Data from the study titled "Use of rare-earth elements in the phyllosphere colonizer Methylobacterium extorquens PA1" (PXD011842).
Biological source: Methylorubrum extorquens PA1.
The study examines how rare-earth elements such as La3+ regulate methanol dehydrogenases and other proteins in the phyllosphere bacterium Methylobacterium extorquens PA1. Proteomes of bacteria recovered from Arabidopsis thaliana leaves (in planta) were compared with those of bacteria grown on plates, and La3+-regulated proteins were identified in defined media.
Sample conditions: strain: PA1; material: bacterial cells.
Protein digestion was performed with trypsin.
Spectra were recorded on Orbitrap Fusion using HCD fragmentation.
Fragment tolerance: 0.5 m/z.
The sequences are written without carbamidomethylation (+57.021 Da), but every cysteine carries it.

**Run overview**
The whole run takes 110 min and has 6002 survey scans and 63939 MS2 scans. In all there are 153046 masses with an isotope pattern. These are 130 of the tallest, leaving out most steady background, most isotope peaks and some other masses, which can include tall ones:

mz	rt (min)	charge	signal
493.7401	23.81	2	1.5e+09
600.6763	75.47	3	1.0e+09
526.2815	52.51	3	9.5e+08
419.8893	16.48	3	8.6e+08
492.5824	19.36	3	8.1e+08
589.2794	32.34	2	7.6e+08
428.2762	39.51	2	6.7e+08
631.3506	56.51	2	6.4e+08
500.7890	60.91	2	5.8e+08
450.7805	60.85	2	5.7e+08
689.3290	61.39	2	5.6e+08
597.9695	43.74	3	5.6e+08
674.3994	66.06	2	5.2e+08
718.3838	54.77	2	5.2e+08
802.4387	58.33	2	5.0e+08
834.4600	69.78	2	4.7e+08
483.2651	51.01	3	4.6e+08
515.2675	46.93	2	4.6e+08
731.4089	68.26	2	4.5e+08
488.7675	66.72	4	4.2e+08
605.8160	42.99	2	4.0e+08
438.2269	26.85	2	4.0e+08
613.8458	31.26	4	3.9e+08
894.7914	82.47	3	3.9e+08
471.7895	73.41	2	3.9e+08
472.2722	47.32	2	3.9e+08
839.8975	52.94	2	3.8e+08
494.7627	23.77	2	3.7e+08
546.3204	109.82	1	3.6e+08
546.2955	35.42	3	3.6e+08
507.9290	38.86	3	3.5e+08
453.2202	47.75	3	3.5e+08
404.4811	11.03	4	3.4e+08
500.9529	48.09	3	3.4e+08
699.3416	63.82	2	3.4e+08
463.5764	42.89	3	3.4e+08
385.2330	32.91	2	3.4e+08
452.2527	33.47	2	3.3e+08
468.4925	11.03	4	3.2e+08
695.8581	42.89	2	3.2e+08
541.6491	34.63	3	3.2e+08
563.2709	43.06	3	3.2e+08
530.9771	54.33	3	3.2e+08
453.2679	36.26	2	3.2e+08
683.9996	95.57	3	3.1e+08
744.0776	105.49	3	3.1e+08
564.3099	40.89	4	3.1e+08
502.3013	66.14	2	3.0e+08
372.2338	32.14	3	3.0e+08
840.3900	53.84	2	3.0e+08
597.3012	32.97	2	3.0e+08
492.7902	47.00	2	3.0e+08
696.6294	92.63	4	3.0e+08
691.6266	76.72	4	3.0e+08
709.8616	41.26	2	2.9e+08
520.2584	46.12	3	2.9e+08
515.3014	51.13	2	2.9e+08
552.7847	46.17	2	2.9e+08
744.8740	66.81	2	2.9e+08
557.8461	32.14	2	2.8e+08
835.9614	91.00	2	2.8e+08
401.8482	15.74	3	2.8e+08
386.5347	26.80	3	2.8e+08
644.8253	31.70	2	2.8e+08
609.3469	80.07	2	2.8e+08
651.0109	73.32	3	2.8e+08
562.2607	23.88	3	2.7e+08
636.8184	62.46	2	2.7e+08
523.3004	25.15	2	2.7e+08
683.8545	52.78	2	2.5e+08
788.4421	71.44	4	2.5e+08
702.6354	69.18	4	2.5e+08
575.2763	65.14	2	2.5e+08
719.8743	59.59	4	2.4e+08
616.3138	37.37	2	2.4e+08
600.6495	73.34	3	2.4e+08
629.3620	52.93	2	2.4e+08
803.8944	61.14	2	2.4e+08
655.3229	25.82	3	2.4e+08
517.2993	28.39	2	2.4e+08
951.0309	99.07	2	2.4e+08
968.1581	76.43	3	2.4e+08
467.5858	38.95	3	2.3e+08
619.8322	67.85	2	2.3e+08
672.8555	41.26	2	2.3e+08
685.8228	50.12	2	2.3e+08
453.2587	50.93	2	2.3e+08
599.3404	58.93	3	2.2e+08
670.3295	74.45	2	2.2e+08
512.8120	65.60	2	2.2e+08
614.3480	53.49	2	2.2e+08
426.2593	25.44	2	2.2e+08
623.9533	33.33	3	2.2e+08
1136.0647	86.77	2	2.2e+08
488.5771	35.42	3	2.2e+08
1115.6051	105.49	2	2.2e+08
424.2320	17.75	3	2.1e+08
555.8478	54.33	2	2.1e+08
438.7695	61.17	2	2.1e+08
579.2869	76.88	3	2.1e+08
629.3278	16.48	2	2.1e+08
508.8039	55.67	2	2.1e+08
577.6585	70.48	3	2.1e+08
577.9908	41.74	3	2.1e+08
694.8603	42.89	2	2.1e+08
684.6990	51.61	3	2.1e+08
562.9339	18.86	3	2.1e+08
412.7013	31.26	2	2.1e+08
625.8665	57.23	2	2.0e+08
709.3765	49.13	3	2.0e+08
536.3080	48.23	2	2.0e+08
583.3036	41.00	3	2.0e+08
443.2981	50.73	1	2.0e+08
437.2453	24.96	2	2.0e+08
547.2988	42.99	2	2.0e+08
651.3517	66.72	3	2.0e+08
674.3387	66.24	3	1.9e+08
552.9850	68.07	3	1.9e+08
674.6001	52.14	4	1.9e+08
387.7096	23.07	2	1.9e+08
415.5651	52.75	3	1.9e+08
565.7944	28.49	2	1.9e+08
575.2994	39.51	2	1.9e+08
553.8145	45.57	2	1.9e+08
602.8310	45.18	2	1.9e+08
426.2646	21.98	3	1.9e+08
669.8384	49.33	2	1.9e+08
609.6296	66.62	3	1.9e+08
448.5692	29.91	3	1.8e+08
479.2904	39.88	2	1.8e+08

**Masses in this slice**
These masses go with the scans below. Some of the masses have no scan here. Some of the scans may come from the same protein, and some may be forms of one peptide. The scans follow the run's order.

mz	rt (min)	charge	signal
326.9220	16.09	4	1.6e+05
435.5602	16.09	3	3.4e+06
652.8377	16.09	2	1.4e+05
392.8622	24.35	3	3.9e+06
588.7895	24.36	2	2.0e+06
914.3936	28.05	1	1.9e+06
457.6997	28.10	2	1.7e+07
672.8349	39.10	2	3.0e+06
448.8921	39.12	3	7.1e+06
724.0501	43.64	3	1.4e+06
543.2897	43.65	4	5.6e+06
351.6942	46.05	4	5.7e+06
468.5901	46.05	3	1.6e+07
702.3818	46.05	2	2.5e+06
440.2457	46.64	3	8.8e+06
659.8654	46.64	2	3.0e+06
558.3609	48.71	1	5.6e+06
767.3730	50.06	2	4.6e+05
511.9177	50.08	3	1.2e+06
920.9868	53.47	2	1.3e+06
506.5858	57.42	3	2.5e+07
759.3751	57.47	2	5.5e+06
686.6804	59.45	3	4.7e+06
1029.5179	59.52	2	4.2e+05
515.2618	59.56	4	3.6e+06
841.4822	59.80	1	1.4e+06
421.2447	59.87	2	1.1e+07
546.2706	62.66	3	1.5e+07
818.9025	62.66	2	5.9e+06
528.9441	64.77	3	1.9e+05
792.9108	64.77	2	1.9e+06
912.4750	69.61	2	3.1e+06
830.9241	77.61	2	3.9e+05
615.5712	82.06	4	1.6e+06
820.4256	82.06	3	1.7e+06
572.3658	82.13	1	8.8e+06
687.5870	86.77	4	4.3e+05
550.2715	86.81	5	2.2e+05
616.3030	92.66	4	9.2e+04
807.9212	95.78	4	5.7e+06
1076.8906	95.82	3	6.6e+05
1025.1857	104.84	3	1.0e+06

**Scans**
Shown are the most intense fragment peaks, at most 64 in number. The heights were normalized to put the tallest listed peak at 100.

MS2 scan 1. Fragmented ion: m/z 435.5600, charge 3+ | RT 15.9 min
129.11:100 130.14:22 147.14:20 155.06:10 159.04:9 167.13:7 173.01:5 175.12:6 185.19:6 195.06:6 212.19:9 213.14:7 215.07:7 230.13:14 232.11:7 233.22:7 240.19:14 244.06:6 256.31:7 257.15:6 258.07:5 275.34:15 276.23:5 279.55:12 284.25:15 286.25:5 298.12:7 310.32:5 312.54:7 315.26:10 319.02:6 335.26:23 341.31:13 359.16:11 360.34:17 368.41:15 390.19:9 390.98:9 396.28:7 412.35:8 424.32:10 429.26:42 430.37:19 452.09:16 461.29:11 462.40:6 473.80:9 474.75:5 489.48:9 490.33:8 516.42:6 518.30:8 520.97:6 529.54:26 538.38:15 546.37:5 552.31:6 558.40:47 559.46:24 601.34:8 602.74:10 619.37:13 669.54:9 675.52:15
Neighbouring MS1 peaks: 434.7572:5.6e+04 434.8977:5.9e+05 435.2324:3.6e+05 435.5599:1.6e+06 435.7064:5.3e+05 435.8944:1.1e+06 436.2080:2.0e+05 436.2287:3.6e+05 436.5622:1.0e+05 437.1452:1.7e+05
Matches:
  TKEMEQPWKK - confident
Fragment ions: 129.11 = y1-18; 147.14 = y1; 159.04 = imm(W); 212.19 = b2-18; 230.13 = b2; 275.34 = y2; 359.16 = b3; 429.26 = parent-18^3+; 461.29 = y3; 473.80 = y7^2+; 538.38 = y8^2+; 558.40 = y4; 559.46 = y4 M+1; 619.37 = b5

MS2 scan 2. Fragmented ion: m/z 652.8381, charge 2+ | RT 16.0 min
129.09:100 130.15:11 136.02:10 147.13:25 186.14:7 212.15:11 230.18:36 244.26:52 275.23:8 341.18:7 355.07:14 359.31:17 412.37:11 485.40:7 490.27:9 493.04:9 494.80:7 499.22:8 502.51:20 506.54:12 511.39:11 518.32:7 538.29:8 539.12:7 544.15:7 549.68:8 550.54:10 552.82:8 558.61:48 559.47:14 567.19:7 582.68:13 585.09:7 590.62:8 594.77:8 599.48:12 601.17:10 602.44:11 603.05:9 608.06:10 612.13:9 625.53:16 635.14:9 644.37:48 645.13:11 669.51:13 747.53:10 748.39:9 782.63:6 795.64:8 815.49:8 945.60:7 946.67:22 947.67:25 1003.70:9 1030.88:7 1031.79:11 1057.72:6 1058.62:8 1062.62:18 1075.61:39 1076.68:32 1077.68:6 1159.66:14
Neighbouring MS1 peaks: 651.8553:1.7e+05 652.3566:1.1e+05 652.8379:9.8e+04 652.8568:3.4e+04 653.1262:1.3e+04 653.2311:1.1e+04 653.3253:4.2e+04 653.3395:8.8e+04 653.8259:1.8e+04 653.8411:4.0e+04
The same neutral mass as scan 1, in a different charge state and at about the same time. Shared peaks include that scan's b2, b3, y1, y2, y4 and y8^2+.
Matches:
  TKEMEQPWKK - confident
Fragment ions: 129.09 = y1-18; 147.13 = y1; 212.15 = b2-18; 230.18 = b2; 275.23 = y2; 341.18 = b3-18; 359.31 = b3; 490.27 = b4; 538.29 = y8^2+; 558.61 = y4; 559.47 = y4 M+1; 602.44 = b5-17 or y9^2+; 669.51 = y5-17; 747.53 = b6; 815.49 = y6; 946.67 = y7; 1057.72 = y8-18; 1058.62 = y8-17; 1075.61 = y8; 1076.68 = y8 M+1

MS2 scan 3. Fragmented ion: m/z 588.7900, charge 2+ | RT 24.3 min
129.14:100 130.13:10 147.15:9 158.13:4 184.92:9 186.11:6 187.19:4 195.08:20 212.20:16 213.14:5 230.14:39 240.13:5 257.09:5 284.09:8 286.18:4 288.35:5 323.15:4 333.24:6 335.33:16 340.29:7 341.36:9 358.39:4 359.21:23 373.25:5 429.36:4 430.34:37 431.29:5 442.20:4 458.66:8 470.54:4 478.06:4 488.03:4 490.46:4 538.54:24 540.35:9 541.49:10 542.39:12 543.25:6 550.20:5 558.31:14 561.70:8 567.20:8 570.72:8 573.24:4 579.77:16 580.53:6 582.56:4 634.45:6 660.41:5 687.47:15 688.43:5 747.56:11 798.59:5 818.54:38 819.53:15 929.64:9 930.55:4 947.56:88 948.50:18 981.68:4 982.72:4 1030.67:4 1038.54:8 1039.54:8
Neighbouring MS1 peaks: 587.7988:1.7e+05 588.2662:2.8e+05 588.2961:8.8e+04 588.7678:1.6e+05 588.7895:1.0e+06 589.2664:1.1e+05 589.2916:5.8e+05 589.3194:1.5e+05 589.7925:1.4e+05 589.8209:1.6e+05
Relative to scan 1, the neutral mass is about 128.09 Da lighter. Recurring here: that scan's b2, b3 and y1. Shifted by that mass: scan 1's y3 to 333.24 (y2 here), y4 to 430.34 (y3 here).
Matches:
  TKEMEQPWK - confident
Fragment ions: 129.14 = y1-18; 147.15 = y1; 212.20 = b2-18; 230.14 = b2; 333.24 = y2; 335.33 = y5-18^2+; 341.36 = b3-18; 359.21 = b3; 430.34 = y3; 431.29 = y3 M+1; 490.46 = b4; 538.54 = y8^2+; 540.35 = y4-18; 541.49 = y4-17; 558.31 = y4; 579.77 = parent-18^2+; 687.47 = y5; 688.43 = y5 M+1; 747.56 = b6; 818.54 = y6; 819.53 = y6 M+1; 929.64 = y7-18; 947.56 = y7; 948.50 = y7 M+1; 1030.67 = b8

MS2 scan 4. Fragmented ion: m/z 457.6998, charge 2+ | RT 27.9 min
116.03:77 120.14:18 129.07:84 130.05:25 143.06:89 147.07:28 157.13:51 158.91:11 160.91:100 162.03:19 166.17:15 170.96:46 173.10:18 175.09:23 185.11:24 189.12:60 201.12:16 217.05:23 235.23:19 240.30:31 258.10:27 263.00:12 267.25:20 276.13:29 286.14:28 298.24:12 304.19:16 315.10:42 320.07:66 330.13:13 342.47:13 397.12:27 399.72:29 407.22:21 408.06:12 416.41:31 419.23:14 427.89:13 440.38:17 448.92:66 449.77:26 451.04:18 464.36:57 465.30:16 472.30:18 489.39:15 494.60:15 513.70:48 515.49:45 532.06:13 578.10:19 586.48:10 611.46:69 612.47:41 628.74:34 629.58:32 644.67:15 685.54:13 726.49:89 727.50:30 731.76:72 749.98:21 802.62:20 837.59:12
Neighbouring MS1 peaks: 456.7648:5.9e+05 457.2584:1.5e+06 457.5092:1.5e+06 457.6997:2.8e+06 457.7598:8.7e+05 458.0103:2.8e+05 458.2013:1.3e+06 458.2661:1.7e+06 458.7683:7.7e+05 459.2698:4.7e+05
Matches:
  STDFGMEK - confident
Fragment ions: 120.14 = imm(F); 147.07 = y1; 189.12 = b2; 276.13 = y2 or a3; 286.14 = b3-18; 304.19 = b3; 407.22 = y3; 448.92 = parent-18^2+; 464.36 = y4; 465.30 = y4 M+1; 611.46 = y5; 726.49 = y6; 727.50 = y6 M+1

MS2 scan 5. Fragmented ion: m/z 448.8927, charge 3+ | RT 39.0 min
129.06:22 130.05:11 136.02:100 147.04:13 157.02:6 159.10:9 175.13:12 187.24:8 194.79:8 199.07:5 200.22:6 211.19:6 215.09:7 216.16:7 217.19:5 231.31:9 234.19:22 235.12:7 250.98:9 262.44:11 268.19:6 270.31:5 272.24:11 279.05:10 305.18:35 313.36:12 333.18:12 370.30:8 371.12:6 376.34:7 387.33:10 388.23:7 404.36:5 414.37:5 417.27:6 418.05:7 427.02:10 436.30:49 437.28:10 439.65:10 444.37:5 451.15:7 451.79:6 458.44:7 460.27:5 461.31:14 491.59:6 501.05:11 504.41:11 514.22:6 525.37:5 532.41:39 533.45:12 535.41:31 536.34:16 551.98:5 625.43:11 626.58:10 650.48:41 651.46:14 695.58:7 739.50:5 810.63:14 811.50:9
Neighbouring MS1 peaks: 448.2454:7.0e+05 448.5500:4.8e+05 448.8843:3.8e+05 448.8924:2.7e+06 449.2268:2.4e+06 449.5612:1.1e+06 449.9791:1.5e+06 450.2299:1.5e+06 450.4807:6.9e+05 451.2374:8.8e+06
Matches:
  KAFGGAYDVMASK - confident
Fragment ions: 136.02 = imm(Y); 147.04 = y1; 200.22 = b2; 231.31 = b5^2+; 234.19 = y2; 305.18 = y3; 387.33 = b4-17; 404.36 = b4; 436.30 = y4; 437.28 = y4 M+1; 444.37 = b5-17; 461.31 = b5; 532.41 = b6; 533.45 = b6 M+1; 535.41 = y5; 650.48 = y6; 651.46 = y6 M+1; 695.58 = b7; 810.63 = b8; 811.50 = b8 M+1

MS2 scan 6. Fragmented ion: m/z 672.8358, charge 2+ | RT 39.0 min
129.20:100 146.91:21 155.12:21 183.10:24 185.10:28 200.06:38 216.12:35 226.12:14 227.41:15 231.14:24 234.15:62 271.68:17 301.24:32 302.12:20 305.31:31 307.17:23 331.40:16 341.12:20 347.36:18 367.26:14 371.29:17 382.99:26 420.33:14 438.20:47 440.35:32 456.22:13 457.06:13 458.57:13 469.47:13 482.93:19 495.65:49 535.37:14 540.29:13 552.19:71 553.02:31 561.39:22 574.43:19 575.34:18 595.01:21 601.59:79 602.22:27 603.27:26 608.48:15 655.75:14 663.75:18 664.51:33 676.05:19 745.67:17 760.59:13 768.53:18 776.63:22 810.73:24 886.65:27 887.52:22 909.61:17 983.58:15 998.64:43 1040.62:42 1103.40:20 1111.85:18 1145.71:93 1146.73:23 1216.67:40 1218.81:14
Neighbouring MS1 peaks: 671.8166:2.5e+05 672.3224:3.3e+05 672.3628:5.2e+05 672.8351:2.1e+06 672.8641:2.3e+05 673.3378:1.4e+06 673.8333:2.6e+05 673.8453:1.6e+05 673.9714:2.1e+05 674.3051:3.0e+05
The same neutral mass as scan 5, in a different charge state and at about the same time. Recurring here: scan 5's b2, y2, y3 and y5.
Matches:
  KAFGGAYDVMASK - confident
Fragment ions: 129.20 = y1-18; 183.10 = b2-17; 200.06 = b2; 234.15 = y2; 305.31 = y3; 347.36 = b3; 535.37 = y5; 909.61 = b9; 998.64 = y10; 1040.62 = b10; 1145.71 = y11; 1146.73 = y11 M+1; 1216.67 = y12

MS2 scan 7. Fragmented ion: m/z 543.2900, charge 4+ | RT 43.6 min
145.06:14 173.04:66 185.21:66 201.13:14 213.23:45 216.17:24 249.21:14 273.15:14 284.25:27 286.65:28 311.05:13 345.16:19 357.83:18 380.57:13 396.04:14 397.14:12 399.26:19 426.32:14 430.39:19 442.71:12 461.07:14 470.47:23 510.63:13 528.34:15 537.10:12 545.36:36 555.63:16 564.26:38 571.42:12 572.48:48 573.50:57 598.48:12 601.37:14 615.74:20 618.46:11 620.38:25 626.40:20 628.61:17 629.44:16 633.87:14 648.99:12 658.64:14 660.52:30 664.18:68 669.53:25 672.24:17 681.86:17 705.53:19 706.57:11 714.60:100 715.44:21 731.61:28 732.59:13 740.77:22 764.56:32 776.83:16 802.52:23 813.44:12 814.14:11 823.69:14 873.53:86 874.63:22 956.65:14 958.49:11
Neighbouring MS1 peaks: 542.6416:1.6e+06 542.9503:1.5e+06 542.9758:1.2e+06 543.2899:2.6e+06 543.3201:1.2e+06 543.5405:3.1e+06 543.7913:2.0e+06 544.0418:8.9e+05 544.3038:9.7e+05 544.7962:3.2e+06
Matches:
  TVTNEVVTAEELGGAKVHTSK - probable
Fragment ions: 173.04 = a2; 201.13 = b2; 216.17 = y2-18; 284.25 = b3-18; 545.36 = b5; 564.26 = y11^2+; 571.42 = y5; 626.40 = b6-18; 628.61 = y12^2+; 664.18 = y13^2+; 672.24 = b13^2+; 714.60 = y14^2+; 813.44 = y16^2+

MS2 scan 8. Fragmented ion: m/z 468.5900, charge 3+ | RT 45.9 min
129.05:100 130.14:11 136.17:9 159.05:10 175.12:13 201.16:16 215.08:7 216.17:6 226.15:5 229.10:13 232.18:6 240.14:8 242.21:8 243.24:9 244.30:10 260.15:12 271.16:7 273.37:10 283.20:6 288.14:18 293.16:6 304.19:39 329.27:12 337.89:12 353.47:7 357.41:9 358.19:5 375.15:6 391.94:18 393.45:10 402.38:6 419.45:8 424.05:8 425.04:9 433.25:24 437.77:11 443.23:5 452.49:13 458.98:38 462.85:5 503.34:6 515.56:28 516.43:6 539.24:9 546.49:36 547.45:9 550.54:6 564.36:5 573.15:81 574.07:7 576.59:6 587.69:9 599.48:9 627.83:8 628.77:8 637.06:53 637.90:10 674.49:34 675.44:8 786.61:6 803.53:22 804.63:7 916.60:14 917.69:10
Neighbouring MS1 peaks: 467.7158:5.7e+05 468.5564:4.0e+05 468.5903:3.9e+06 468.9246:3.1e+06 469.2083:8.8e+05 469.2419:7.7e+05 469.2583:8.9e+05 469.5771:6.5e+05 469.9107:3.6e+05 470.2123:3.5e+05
Matches:
  MKDILEKLEER - confident
Fragment ions: 175.12 = y1; 232.18 = a2; 242.21 = b2-18; 243.24 = b2-17; 260.15 = b2; 304.19 = y2; 337.89 = y5^2+; 375.15 = b3; 393.45 = y6-18^2+; 402.38 = y6^2+; 425.04 = y10^3+; 433.25 = y3; 458.98 = y7^2+; 515.56 = y8^2+; 546.49 = y4; 547.45 = y4 M+1; 573.15 = y9^2+; 637.06 = y10^2+; 674.49 = y5; 675.44 = y5 M+1; 803.53 = y6; 804.63 = y6 M+1; 916.60 = y7; 917.69 = y7 M+1

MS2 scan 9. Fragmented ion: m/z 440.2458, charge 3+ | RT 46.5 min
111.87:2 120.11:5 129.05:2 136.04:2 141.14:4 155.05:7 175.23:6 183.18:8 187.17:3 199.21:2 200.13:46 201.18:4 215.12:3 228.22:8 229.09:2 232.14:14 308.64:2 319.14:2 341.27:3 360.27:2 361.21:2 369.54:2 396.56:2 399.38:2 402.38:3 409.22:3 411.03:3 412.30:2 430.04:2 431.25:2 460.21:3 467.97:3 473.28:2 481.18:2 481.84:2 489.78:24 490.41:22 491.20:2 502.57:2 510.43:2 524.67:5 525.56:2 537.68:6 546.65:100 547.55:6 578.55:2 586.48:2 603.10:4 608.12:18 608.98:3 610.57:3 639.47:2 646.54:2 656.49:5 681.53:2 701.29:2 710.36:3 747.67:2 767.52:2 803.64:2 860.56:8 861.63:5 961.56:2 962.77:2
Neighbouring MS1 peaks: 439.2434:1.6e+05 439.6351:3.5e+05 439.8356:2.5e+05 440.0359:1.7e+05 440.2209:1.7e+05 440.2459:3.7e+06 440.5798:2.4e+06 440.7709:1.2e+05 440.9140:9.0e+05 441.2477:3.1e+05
Matches:
  NIITGFGRVEGR - confident
Fragment ions: 120.11 = imm(F); 175.23 = y1; 200.13 = a2; 215.12 = y2-17; 228.22 = b2; 232.14 = y2; 341.27 = b3; 411.03 = y7^2+; 460.21 = y4; 489.78 = y9^2+; 546.65 = y10^2+; 603.10 = y11^2+

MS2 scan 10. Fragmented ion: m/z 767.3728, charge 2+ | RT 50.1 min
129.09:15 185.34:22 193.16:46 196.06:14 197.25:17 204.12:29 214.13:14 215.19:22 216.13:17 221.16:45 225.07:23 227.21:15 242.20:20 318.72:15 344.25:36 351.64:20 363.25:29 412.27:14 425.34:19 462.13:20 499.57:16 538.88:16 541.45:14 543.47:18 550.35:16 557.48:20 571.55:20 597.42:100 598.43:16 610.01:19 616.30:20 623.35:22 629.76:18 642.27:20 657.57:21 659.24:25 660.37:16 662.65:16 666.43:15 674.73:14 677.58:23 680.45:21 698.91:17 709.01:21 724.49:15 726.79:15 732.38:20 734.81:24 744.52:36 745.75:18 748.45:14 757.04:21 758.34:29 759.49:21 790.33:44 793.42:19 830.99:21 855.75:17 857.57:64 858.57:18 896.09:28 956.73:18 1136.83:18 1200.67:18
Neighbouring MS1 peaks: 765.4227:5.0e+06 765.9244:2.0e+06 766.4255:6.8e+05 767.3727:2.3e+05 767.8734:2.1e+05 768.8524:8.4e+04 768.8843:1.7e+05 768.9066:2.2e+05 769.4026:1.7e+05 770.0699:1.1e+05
Matches:
  GYIDEVIM(+15.99)PHSTR - confident
Fragment ions: 193.16 = a2; 221.16 = b2; 363.25 = y3; 543.47 = y9^2+; 550.35 = a5; 597.42 = y5; 598.43 = y5 M+1; 657.57 = y11^2+; 744.52 = y6; 758.34 = parent-18^2+; 790.33 = b7; 857.57 = y7; 858.57 = y7 M+1; 956.73 = y8; 1200.67 = y10

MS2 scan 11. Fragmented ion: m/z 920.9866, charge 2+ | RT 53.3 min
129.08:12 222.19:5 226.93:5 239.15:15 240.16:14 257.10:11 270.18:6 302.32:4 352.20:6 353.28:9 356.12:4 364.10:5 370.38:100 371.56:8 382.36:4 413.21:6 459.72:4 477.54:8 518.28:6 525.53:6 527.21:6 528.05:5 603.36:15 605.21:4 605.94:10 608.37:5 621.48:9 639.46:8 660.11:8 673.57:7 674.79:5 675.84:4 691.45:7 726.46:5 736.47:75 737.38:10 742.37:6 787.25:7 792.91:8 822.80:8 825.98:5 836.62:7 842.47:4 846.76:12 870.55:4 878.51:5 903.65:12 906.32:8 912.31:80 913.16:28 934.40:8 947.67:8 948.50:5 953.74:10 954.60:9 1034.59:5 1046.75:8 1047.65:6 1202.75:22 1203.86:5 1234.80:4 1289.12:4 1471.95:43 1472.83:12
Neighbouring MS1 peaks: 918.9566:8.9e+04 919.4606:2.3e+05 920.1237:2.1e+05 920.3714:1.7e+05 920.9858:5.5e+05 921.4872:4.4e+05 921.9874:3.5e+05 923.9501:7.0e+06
Matches:
  QKIPGDGVVTGWGTVNGR - probable
Fragment ions: 239.15 = b2-18; 257.10 = b2; 352.20 = b3-18; 353.28 = b3-17; 370.38 = b3; 371.56 = b3 M+1; 603.36 = y6; 621.48 = b6-18; 639.46 = b6; 736.47 = y15^2+; 846.76 = y8; 912.31 = parent-18^2+; 947.67 = y9; 948.50 = y9 M+1; 1034.59 = b11-18; 1046.75 = y10; 1047.65 = y10 M+1; 1202.75 = y12; 1203.86 = y12 M+1; 1471.95 = y15; 1472.83 = y15 M+1

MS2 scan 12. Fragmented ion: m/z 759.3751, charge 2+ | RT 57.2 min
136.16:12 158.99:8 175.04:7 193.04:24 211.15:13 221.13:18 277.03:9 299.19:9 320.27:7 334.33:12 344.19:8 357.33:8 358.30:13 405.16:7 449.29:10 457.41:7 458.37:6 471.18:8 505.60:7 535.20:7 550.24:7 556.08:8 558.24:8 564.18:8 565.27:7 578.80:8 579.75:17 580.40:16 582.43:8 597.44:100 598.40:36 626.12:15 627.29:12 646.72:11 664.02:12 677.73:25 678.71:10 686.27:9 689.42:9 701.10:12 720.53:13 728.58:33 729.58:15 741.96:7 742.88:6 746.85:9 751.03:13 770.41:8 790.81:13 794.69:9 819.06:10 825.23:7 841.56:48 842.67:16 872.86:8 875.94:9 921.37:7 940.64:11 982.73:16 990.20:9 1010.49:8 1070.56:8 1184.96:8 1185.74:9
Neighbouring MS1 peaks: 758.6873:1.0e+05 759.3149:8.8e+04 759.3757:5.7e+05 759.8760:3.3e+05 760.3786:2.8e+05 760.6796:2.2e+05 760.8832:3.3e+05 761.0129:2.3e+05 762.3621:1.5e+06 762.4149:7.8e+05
Compared with scan 10, this peptide measures about 16.00 Da lighter. Shared peaks include that scan's b2 and y5. Shifted by that mass: that scan's y6 to 728.58, y7 to 841.56, y8 to 940.64.
Matches:
  GYIDEVIMPHSTR - confident
Fragment ions: 136.16 = imm(Y); 175.04 = y1; 193.04 = a2; 221.13 = b2; 334.33 = b3; 449.29 = b4; 471.18 = y8^2+; 550.24 = a5; 580.40 = y5-17; 597.44 = y5; 598.40 = y5 M+1; 728.58 = y6; 729.58 = y6 M+1; 841.56 = y7; 842.67 = y7 M+1; 921.37 = b8; 940.64 = y8

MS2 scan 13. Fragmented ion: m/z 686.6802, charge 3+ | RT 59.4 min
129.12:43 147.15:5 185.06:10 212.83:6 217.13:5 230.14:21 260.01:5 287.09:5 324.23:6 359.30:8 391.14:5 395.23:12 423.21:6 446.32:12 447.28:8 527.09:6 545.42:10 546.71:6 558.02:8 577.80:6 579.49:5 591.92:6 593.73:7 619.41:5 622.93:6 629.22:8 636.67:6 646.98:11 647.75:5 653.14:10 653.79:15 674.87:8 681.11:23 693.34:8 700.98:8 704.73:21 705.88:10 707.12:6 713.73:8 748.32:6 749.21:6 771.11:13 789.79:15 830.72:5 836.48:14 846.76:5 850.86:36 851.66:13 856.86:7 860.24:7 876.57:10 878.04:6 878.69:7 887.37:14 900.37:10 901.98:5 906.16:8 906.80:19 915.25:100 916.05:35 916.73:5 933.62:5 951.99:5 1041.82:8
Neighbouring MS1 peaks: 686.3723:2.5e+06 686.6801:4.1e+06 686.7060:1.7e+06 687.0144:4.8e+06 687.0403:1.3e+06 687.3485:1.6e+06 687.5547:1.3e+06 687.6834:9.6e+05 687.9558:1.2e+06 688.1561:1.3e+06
Matches:
  TKEYEDRFLSPFVAAER - confident
Fragment ions: 230.14 = b2; 359.30 = b3; 395.23 = b9^3+ or y7^2+; 446.32 = y4; 545.42 = y5; 591.92 = b9^2+; 646.98 = y11^2+; 653.14 = y16^3+; 674.87 = b11-18^2+; 681.11 = parent-18^3+; 704.73 = y12^2+; 850.86 = y14^2+; 876.57 = y8; 878.04 = b15^2+; 915.25 = y15^2+

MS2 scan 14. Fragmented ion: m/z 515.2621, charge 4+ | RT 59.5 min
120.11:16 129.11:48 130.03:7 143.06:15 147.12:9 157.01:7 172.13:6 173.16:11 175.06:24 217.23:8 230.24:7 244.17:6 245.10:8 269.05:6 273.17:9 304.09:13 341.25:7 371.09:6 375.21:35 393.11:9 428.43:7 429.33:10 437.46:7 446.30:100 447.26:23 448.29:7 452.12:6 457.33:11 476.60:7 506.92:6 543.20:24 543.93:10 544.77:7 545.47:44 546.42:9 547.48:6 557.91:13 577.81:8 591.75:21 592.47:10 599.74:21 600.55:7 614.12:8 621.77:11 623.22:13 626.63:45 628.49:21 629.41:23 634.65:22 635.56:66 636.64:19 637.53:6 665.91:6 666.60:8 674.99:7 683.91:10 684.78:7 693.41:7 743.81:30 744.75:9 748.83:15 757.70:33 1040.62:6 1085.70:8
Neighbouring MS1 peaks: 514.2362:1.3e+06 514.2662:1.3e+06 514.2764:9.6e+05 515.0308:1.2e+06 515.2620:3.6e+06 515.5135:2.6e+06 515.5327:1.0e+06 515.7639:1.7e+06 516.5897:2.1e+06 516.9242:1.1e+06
The same neutral mass as scan 13, at another charge and at about the same time. The peaks in common include scan 13's b2, b9^2+, y4 and y5.
Matches:
  TKEYEDRFLSPFVAAER - confident
Fragment ions: 120.11 = imm(F); 175.06 = y1; 230.24 = b2; 273.17 = y5^2+; 304.09 = y2; 341.25 = b3-18; 375.21 = y3; 446.30 = y4; 447.26 = y4 M+1; 545.47 = y5; 546.42 = y5 M+1; 591.75 = b9^2+; 626.63 = b10-18^2+; 635.56 = b10^2+; 674.99 = b11-18^2+; 683.91 = b11^2+; 757.70 = b12^2+

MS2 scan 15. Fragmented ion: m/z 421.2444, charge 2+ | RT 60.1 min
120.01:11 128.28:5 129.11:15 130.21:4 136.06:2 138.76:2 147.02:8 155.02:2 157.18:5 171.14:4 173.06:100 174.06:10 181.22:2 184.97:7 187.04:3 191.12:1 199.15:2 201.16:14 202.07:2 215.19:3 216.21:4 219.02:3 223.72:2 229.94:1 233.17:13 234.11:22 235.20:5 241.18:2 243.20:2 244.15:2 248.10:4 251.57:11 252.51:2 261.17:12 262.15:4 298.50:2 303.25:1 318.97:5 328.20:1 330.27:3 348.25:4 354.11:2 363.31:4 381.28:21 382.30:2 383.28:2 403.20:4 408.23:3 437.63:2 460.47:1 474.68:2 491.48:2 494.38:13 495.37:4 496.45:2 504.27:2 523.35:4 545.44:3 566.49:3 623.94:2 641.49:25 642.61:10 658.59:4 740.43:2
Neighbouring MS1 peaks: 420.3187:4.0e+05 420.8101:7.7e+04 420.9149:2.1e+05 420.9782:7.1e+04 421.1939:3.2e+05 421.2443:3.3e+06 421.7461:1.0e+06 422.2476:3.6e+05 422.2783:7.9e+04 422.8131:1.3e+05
Matches:
  TVFLFSK - confident
Fragment ions: 120.01 = imm(F); 129.11 = y1-18; 147.02 = y1; 173.06 = a2; 201.16 = b2; 216.21 = y2-18; 234.11 = y2; 330.27 = b3-18; 348.25 = b3; 363.31 = y3-18; 381.28 = y3; 382.30 = y3 M+1; 494.38 = y4; 495.37 = y4 M+1; 641.49 = y5; 642.61 = y5 M+1

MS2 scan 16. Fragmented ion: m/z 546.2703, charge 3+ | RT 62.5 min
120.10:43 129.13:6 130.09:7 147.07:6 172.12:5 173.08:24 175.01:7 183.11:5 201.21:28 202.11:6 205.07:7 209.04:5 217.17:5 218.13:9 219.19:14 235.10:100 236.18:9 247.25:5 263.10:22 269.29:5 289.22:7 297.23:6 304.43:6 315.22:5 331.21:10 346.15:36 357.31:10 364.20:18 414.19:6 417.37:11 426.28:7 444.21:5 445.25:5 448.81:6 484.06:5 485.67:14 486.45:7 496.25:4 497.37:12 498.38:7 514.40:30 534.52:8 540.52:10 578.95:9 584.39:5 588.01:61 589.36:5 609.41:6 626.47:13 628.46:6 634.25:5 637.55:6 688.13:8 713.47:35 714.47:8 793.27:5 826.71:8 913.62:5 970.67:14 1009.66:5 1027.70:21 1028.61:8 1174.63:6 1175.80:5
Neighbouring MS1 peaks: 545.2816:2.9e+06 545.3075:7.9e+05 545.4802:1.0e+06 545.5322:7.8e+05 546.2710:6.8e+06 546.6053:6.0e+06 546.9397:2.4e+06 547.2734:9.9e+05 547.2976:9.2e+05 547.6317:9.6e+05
Matches:
  DFTVFGGSLSEAHAAK - confident
Fragment ions: 120.10 = imm(F); 129.13 = y1-18; 130.09 = y1-17; 147.07 = y1; 201.21 = y2-17; 218.13 = y2; 235.10 = a2; 263.10 = b2; 289.22 = y3; 346.15 = b3-18; 357.31 = y7^2+; 364.20 = b3; 426.28 = y4; 445.25 = b4-18; 485.67 = y10^2+; 497.37 = y5; 514.40 = y11^2+; 540.52 = parent-18^3+; 578.95 = y12-18^2+; 588.01 = y12^2+; 609.41 = y6-17; 626.47 = y6; 637.55 = y13^2+; 688.13 = y14^2+; 713.47 = y7; 714.47 = y7 M+1; 826.71 = y8; 913.62 = y9; 970.67 = y10; 1027.70 = y11; 1028.61 = y11 M+1; 1174.63 = y12; 1175.80 = y12 M+1

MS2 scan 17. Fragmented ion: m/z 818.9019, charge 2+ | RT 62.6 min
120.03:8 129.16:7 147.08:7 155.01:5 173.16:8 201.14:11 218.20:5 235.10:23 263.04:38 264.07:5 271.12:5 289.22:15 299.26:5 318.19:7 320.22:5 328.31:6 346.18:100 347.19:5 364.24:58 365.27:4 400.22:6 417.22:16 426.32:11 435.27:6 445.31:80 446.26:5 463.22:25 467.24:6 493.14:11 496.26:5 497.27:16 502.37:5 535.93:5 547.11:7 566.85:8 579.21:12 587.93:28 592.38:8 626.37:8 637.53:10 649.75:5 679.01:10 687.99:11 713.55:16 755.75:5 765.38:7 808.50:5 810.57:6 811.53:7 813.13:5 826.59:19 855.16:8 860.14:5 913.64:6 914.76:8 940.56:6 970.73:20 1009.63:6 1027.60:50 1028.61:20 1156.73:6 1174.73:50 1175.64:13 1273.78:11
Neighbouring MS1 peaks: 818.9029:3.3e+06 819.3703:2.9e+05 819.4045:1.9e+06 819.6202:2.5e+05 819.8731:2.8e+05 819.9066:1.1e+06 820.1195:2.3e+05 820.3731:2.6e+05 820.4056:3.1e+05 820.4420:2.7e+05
Same neutral mass as scan 16, in a different charge state and at about the same time. Shared peaks include scan 16's y8, y9, y10, y11, y12, y12^2+, y13^2+ and y14^2+.
Matches:
  DFTVFGGSLSEAHAAK - confident
Fragment ions: 120.03 = imm(F); 129.16 = y1-18; 147.08 = y1; 201.14 = y2-17; 218.20 = y2; 235.10 = a2; 263.04 = b2; 271.12 = y3-18; 289.22 = y3; 346.18 = b3-18; 364.24 = b3; 365.27 = b3 M+1; 426.32 = y4; 435.27 = a4; 445.31 = b4-18; 446.26 = b4-18 M+1; 463.22 = b4; 497.27 = y5; 587.93 = y12^2+; 592.38 = b5-18; 626.37 = y6; 637.53 = y13^2+; 679.01 = y14-18^2+; 687.99 = y14^2+; 713.55 = y7; 808.50 = y8-18; 811.53 = b8; 826.59 = y8; 913.64 = y9; 970.73 = y10; 1009.63 = y11-18; 1027.60 = y11; 1028.61 = y11 M+1; 1156.73 = y12-18; 1174.73 = y12; 1175.64 = y12 M+1; 1273.78 = y13

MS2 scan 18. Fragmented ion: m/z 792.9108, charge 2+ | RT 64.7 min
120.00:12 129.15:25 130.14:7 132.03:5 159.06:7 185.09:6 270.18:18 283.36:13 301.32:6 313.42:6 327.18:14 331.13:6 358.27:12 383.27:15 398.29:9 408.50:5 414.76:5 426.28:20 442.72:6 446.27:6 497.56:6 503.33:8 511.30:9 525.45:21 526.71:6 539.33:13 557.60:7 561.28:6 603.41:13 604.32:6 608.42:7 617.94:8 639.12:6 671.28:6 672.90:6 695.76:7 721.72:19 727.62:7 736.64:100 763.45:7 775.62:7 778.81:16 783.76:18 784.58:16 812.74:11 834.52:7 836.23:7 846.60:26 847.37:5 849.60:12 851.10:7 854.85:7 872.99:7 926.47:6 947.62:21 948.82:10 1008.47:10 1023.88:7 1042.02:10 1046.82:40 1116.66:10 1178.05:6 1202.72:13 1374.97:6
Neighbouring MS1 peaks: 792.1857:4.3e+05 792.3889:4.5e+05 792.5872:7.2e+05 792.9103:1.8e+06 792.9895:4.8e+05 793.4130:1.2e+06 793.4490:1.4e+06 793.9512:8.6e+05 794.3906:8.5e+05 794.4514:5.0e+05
Relative to scan 11, the neutral mass is about 256.15 Da lighter. The peaks in common include that scan's y6, y8, y9, y10, y12 and y15^2+. Moved by the same mass: scan 11's b6 to 383.27 (b4 here).
Matches:
  IPGDGVVTGWGTVNGR - probable
Fragment ions: 159.06 = imm(W); 383.27 = b4; 414.76 = y8-18^2+; 511.30 = a6; 539.33 = b6; 603.41 = y6; 604.32 = y6 M+1; 736.64 = y15^2+; 783.76 = parent-18^2+; 846.60 = y8; 947.62 = y9; 1046.82 = y10; 1202.72 = y12

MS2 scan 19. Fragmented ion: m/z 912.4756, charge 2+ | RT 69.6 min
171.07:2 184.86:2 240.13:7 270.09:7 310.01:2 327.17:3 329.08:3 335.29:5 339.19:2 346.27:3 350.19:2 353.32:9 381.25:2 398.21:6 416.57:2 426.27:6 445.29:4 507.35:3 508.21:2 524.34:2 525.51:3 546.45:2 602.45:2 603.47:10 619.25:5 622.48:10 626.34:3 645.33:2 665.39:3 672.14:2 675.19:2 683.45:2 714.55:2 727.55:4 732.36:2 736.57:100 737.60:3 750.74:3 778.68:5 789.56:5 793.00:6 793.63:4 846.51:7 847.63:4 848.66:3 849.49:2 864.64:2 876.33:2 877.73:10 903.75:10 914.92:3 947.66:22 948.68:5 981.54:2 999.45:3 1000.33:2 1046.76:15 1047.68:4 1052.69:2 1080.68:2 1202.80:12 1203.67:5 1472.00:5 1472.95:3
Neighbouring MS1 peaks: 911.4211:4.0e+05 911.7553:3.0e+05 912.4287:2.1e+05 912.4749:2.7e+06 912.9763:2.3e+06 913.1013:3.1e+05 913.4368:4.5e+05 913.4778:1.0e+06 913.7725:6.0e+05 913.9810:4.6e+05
Against scan 11, this peptide measures about 17.02 Da lighter. The peaks in common include that scan's y6, y8, y9, y10, y12, y15 and y15^2+. Shifted by that mass: scan 11's b2 to 240.13, b3 to 353.32, b6 to 622.48.
Matches:
  (-17.03)-QKIPGDGVVTGWGTVNGR - confident
Fragment ions: 240.13 = b2; 335.29 = b3-18; 346.27 = y3; 353.32 = b3; 445.29 = y4; 507.35 = b5; 546.45 = y5; 603.47 = y6; 622.48 = b6; 736.57 = y15^2+; 778.68 = b8; 789.56 = y7; 846.51 = y8; 847.63 = y8 M+1; 877.73 = b9; 903.75 = parent-18^2+; 947.66 = y9; 948.68 = y9 M+1; 1046.76 = y10; 1047.68 = y10 M+1; 1202.80 = y12; 1472.00 = y15; 1472.95 = y15 M+1

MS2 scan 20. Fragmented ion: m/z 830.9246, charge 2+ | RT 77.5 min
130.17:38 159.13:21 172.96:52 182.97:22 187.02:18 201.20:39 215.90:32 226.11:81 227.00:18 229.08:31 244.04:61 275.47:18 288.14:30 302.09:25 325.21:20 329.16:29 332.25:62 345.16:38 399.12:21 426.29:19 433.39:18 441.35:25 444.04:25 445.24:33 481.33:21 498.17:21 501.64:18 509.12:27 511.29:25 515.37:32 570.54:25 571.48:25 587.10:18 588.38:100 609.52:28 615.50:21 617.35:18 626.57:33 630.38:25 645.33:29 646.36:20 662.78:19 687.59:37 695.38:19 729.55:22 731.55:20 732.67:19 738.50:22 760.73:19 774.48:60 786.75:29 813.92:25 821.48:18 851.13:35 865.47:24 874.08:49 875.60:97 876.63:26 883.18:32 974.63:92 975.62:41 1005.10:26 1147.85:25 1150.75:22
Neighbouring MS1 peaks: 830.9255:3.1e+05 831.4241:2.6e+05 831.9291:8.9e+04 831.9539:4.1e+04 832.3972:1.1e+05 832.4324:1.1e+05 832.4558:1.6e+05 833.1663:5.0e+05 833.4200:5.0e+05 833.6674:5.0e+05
Matches:
  (+43.01)-TVTNEVVTAEELGGAK - probable
Fragment ions: 226.11 = b2-18; 244.04 = b2; 275.47 = y3; 332.25 = y4; 345.16 = b3; 441.35 = b4-18; 445.24 = y5; 570.54 = b5-18; 571.48 = b5-17; 588.38 = b5; 687.59 = b6; 774.48 = y8; 875.60 = y9; 876.63 = y9 M+1; 974.63 = y10; 975.62 = y10 M+1

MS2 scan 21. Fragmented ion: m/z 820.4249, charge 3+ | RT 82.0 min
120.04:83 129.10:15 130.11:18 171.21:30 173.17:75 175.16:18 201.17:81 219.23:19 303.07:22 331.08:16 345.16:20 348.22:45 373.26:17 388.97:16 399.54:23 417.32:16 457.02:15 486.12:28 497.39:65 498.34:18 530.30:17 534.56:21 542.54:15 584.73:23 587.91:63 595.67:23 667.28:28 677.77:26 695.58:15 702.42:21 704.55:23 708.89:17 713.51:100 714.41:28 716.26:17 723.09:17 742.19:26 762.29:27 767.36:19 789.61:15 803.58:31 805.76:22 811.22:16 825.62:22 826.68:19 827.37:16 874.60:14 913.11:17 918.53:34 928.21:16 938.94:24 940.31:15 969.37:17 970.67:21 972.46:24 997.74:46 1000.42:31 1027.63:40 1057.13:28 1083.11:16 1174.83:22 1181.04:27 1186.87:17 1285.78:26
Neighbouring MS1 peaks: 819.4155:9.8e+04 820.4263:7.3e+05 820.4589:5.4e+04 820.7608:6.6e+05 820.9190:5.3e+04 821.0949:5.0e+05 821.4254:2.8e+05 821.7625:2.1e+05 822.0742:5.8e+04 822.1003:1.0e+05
Relative to scan 17, this peptide measures about 822.46 Da heavier. Recurring here: scan 17's y5, y7, y10, y11, y12 and y12^2+. Shifted by that mass: scan 17's b4 to 1285.78 (b11 here).
Matches:
  TVFLFSKDFTVFGGSLSEAHAAK - confident
Fragment ions: 120.04 = imm(F); 173.17 = a2; 201.17 = b2; 348.22 = b3; 497.39 = y5; 498.34 = y5 M+1; 587.91 = y12^2+; 713.51 = y7; 714.41 = y7 M+1; 970.67 = y10; 1000.42 = y19^2+; 1027.63 = y11; 1174.83 = y12; 1285.78 = b11

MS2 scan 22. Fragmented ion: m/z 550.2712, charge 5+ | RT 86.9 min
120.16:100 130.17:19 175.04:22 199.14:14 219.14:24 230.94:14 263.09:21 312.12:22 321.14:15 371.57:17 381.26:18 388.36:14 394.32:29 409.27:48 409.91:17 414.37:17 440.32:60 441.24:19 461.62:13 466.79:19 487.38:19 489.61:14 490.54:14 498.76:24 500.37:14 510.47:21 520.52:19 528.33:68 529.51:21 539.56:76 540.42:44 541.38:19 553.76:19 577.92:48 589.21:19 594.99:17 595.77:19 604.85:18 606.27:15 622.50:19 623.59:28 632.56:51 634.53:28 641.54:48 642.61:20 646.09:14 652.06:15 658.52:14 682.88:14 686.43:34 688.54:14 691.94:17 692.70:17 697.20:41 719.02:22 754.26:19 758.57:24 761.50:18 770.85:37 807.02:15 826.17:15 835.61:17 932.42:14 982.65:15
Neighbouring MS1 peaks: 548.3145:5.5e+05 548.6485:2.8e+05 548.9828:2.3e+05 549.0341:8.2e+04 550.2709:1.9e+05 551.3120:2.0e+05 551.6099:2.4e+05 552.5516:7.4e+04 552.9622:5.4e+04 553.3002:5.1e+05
Matches:
  ERIELLLDHGSFEEFDMFVQHR - confident
Fragment ions: 120.16 = imm(F); 175.04 = y1; 312.12 = y2; 381.26 = b3-18; 409.27 = y6^2+; 440.32 = y3; 441.24 = y3 M+1; 466.79 = y7^2+; 528.33 = b4; 529.51 = b4 M+1; 539.56 = y4; 604.85 = y9^2+; 632.56 = b11^2+; 641.54 = b5; 642.61 = b5 M+1; 686.43 = y5; 697.20 = b12-18^2+ or y17-18^3+; 770.85 = b13^2+; 932.42 = y7; 982.65 = b8

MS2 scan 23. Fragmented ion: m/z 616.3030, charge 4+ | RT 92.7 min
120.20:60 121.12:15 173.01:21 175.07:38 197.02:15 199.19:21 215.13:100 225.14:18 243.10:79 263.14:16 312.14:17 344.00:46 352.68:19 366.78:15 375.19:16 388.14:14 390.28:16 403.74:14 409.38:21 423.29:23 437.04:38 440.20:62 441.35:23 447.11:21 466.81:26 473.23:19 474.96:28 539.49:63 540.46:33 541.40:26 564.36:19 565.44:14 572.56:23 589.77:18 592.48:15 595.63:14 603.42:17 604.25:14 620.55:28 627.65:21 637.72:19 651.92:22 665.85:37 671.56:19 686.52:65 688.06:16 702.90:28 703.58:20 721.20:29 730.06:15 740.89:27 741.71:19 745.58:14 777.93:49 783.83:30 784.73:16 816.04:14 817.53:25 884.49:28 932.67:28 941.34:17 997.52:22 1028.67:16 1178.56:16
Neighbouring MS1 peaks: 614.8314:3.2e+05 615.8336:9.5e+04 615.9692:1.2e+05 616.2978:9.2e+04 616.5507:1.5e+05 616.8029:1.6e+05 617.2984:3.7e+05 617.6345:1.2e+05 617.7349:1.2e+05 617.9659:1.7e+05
Relative to scan 22, the neutral mass is about 285.14 Da lighter. The peaks in common include that scan's y1, y2, y3, y4, y5, y7 and y7^2+. Shifted by that mass: scan 22's b4 to 243.10 (b2 here).
Matches:
  IELLLDHGSFEEFDMFVQHR - confident
Fragment ions: 120.20 = imm(F); 175.07 = y1; 215.13 = a2; 225.14 = b2-18; 243.10 = b2; 312.14 = y2; 344.00 = y5^2+; 423.29 = y3-17; 440.20 = y3; 441.35 = y3 M+1; 466.81 = y7^2+; 539.49 = y4; 686.52 = y5; 783.83 = y19^3+; 817.53 = y6; 932.67 = y7; 941.34 = y15^2+; 997.52 = y16^2+

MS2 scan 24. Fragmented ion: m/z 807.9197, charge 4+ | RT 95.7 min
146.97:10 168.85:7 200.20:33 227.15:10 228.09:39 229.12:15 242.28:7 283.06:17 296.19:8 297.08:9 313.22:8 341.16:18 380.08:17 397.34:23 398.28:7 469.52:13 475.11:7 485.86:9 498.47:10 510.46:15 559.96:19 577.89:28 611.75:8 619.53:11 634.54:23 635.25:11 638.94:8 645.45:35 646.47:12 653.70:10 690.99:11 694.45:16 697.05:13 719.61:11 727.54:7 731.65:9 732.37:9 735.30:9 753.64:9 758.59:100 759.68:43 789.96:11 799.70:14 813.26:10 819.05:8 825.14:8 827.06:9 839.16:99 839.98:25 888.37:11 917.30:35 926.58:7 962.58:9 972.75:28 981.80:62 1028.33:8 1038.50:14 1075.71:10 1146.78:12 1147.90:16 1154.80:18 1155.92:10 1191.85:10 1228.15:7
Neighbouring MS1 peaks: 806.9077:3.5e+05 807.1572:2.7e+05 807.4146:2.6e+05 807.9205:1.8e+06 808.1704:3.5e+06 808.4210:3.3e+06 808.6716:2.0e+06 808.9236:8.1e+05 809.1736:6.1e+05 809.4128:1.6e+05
Matches:
  RLLDFLPANNIEGVPEIESFDDVNRLDK - probable
Fragment ions: 146.97 = y1; 242.28 = a2; 380.08 = b6^2+; 498.47 = b4; 559.96 = y14^3+; 577.89 = b10^2+; 611.75 = y16^3+; 634.54 = b11^2+; 645.45 = y5 or b5; 758.59 = b6; 759.68 = b6 M+1; 839.16 = y14^2+; 888.37 = y15^2+; 917.30 = y16^2+; 926.58 = b8; 972.75 = y17-18^2+; 981.80 = y17^2+; 1028.33 = b27^3+; 1038.50 = y18^2+; 1154.80 = b10; 1155.92 = b10 M+1

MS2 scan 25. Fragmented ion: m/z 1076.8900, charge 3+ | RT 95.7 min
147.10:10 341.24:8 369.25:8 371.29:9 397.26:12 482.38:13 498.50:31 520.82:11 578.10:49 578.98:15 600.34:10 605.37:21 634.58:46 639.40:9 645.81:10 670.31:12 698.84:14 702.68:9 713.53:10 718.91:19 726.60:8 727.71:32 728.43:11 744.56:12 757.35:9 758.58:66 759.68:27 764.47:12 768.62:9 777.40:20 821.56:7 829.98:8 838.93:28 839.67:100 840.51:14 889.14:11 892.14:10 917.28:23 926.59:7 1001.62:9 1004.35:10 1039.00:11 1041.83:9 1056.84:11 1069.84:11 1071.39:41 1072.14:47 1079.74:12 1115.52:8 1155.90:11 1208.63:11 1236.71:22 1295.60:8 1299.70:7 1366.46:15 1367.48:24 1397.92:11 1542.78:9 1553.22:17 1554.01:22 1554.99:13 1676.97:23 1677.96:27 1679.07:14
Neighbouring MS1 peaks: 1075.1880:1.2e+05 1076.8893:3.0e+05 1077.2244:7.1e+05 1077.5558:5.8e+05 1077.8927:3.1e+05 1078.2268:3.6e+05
Same neutral mass as scan 24, in a different charge state and at about the same time. Recurring here: scan 24's b4, b6, b8, b10^2+, b11^2+, y1, y14^2+ and y16^2+.
Matches:
  RLLDFLPANNIEGVPEIESFDDVNRLDK - probable
Fragment ions: 147.10 = y1; 498.50 = b4; 520.82 = b9^2+; 578.10 = b10^2+; 634.58 = b11^2+; 727.71 = b13^2+; 744.56 = y6; 758.58 = b6; 759.68 = b6 M+1; 777.40 = b14^2+; 829.98 = y14-18^2+; 838.93 = y14^2+; 917.28 = y16^2+; 926.59 = b8; 1208.63 = y10; 1366.46 = y24^2+; 1676.97 = y14; 1677.96 = y14 M+1

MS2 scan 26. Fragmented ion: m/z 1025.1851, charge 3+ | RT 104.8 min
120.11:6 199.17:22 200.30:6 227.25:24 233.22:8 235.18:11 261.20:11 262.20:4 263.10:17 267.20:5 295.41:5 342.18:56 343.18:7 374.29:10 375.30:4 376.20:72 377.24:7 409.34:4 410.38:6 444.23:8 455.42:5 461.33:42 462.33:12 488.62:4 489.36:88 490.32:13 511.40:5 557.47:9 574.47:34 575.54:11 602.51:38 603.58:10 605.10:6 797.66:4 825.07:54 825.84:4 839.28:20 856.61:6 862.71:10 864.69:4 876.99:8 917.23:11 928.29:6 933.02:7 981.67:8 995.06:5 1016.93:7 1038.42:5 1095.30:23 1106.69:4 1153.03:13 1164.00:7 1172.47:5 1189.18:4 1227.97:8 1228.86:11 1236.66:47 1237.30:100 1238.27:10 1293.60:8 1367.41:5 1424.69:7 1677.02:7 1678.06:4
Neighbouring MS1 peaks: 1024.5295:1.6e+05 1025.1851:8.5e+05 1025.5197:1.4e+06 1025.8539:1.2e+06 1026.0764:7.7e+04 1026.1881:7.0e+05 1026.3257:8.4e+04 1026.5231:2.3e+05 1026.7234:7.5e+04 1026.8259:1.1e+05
Matches:
  LLDFLPANNIEGVPEIESFDDVN(+0.98)RLDK - possible
  LLDFLPAN(+0.98)NIEGVPEIESFDDVNRLDK - unlikely
  LLDFLPANN(+0.98)IEGVPEIESFDDVNRLDK - unlikely
These differ only in where the modification sits.
Fragment ions (best match): 120.11 = imm(F); 199.17 = a2; 227.25 = b2; 342.18 = b3; 461.33 = a4; 489.36 = b4; 490.32 = b4 M+1; 574.47 = a5; 602.51 = b5; 603.58 = b5 M+1; 825.07 = y22^3+; 839.28 = y14^2+; 862.71 = y23^3+; 917.23 = y16^2+; 933.02 = b17^2+; 1095.30 = y19^2+; 1153.03 = y20^2+; 1227.97 = y22-18^2+ or y22-17^2+; 1236.66 = y22^2+; 1293.60 = y23^2+

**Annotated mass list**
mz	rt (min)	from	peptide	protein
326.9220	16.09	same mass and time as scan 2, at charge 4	TKEMEQPWKK	Propionyl-CoA carboxylase beta chain (A0A1S1P9U8)
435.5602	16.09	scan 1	TKEMEQPWKK	Propionyl-CoA carboxylase beta chain (A0A1S1P9U8)
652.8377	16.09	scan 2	TKEMEQPWKK	Propionyl-CoA carboxylase beta chain (A0A1S1P9U8)
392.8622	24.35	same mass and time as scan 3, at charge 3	TKEMEQPWK	Propionyl-CoA carboxylase beta chain (A0A1S1P9U8)
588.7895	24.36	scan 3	TKEMEQPWK	Propionyl-CoA carboxylase beta chain (A0A1S1P9U8)
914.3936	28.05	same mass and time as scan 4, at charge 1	STDFGMEK	Propionyl-CoA carboxylase beta chain (A0A1S1P9U8)
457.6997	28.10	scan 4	STDFGMEK	Propionyl-CoA carboxylase beta chain (A0A1S1P9U8)
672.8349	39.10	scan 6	KAFGGAYDVMASK	Propionyl-CoA carboxylase beta chain (A0A1S1P9U8)
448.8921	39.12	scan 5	KAFGGAYDVMASK	Propionyl-CoA carboxylase beta chain (A0A1S1P9U8)
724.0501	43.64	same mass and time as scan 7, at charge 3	TVTNEVVTAEELGGAKVHTSK	Propionyl-CoA carboxylase beta chain (A0A1S1P9U8)
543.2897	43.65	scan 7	TVTNEVVTAEELGGAKVHTSK	Propionyl-CoA carboxylase beta chain (A0A1S1P9U8)
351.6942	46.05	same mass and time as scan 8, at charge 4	MKDILEKLEER	Propionyl-CoA carboxylase beta chain (A0A1S1P9U8)
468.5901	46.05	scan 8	MKDILEKLEER	Propionyl-CoA carboxylase beta chain (A0A1S1P9U8)
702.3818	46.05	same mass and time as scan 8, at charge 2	MKDILEKLEER	Propionyl-CoA carboxylase beta chain (A0A1S1P9U8)
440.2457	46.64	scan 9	NIITGFGRVEGR	Propionyl-CoA carboxylase beta chain (A0A1S1P9U8)
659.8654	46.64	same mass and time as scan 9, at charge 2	NIITGFGRVEGR	Propionyl-CoA carboxylase beta chain (A0A1S1P9U8)
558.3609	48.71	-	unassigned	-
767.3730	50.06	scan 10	GYIDEVIM(+15.99)PHSTR	Propionyl-CoA carboxylase beta chain (A0A1S1P9U8)
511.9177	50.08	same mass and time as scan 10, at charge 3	GYIDEVIM(+15.99)PHSTR	Propionyl-CoA carboxylase beta chain (A0A1S1P9U8)
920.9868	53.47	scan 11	QKIPGDGVVTGWGTVNGR	Propionyl-CoA carboxylase beta chain (A0A1S1P9U8)
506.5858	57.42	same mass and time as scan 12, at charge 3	GYIDEVIMPHSTR	Propionyl-CoA carboxylase beta chain (A0A1S1P9U8)
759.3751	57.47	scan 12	GYIDEVIMPHSTR	Propionyl-CoA carboxylase beta chain (A0A1S1P9U8)
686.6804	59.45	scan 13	TKEYEDRFLSPFVAAER	Propionyl-CoA carboxylase beta chain (A0A1S1P9U8)
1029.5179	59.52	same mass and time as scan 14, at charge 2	TKEYEDRFLSPFVAAER	Propionyl-CoA carboxylase beta chain (A0A1S1P9U8)
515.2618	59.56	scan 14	TKEYEDRFLSPFVAAER	Propionyl-CoA carboxylase beta chain (A0A1S1P9U8)
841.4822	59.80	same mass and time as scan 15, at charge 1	TVFLFSK	Propionyl-CoA carboxylase beta chain (A0A1S1P9U8)
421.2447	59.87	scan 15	TVFLFSK	Propionyl-CoA carboxylase beta chain (A0A1S1P9U8)
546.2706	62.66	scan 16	DFTVFGGSLSEAHAAK	Propionyl-CoA carboxylase beta chain (A0A1S1P9U8)
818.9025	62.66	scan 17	DFTVFGGSLSEAHAAK	Propionyl-CoA carboxylase beta chain (A0A1S1P9U8)
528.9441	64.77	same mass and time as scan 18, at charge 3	IPGDGVVTGWGTVNGR	Propionyl-CoA carboxylase beta chain (A0A1S1P9U8)
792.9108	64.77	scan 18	IPGDGVVTGWGTVNGR	Propionyl-CoA carboxylase beta chain (A0A1S1P9U8)
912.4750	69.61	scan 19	(-17.03)-QKIPGDGVVTGWGTVNGR	Propionyl-CoA carboxylase beta chain (A0A1S1P9U8)
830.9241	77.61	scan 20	(+43.01)-TVTNEVVTAEELGGAK	Propionyl-CoA carboxylase beta chain (A0A1S1P9U8)
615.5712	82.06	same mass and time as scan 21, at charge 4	TVFLFSKDFTVFGGSLSEAHAAK	Propionyl-CoA carboxylase beta chain (A0A1S1P9U8)
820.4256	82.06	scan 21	TVFLFSKDFTVFGGSLSEAHAAK	Propionyl-CoA carboxylase beta chain (A0A1S1P9U8)
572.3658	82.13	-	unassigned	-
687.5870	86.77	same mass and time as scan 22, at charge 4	ERIELLLDHGSFEEFDMFVQHR	Propionyl-CoA carboxylase beta chain (A0A1S1P9U8)
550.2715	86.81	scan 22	ERIELLLDHGSFEEFDMFVQHR	Propionyl-CoA carboxylase beta chain (A0A1S1P9U8)
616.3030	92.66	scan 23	IELLLDHGSFEEFDMFVQHR	Propionyl-CoA carboxylase beta chain (A0A1S1P9U8)
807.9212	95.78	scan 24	RLLDFLPANNIEGVPEIESFDDVNRLDK	Propionyl-CoA carboxylase beta chain (A0A1S1P9U8)
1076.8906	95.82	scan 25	RLLDFLPANNIEGVPEIESFDDVNRLDK	Propionyl-CoA carboxylase beta chain (A0A1S1P9U8)
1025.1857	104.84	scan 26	LLDFLPANNIEGVPEIESFDDVN(+0.98)RLDK (uncertain)	Propionyl-CoA carboxylase beta chain (A0A1S1P9U8), if the peptide is right

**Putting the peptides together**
- Scans 1, 2, 3, 4, 5, 6, 7, 8, 9, 10, 11, 12, 13, 14, 15, 16, 17, 18, 19, 20, 21, 22, 23, 24 and 25: 18 peptides of Propionyl-CoA carboxylase beta chain (BK022_03445, A0A1S1P9U8, Methylorubrum extorquens). These scans cover residues 1-11, 37-107, 200-220, 240-267, 306-317, 400-412, 454-483 and 495-504 of its 510 residues. Scan 26 may belong here too.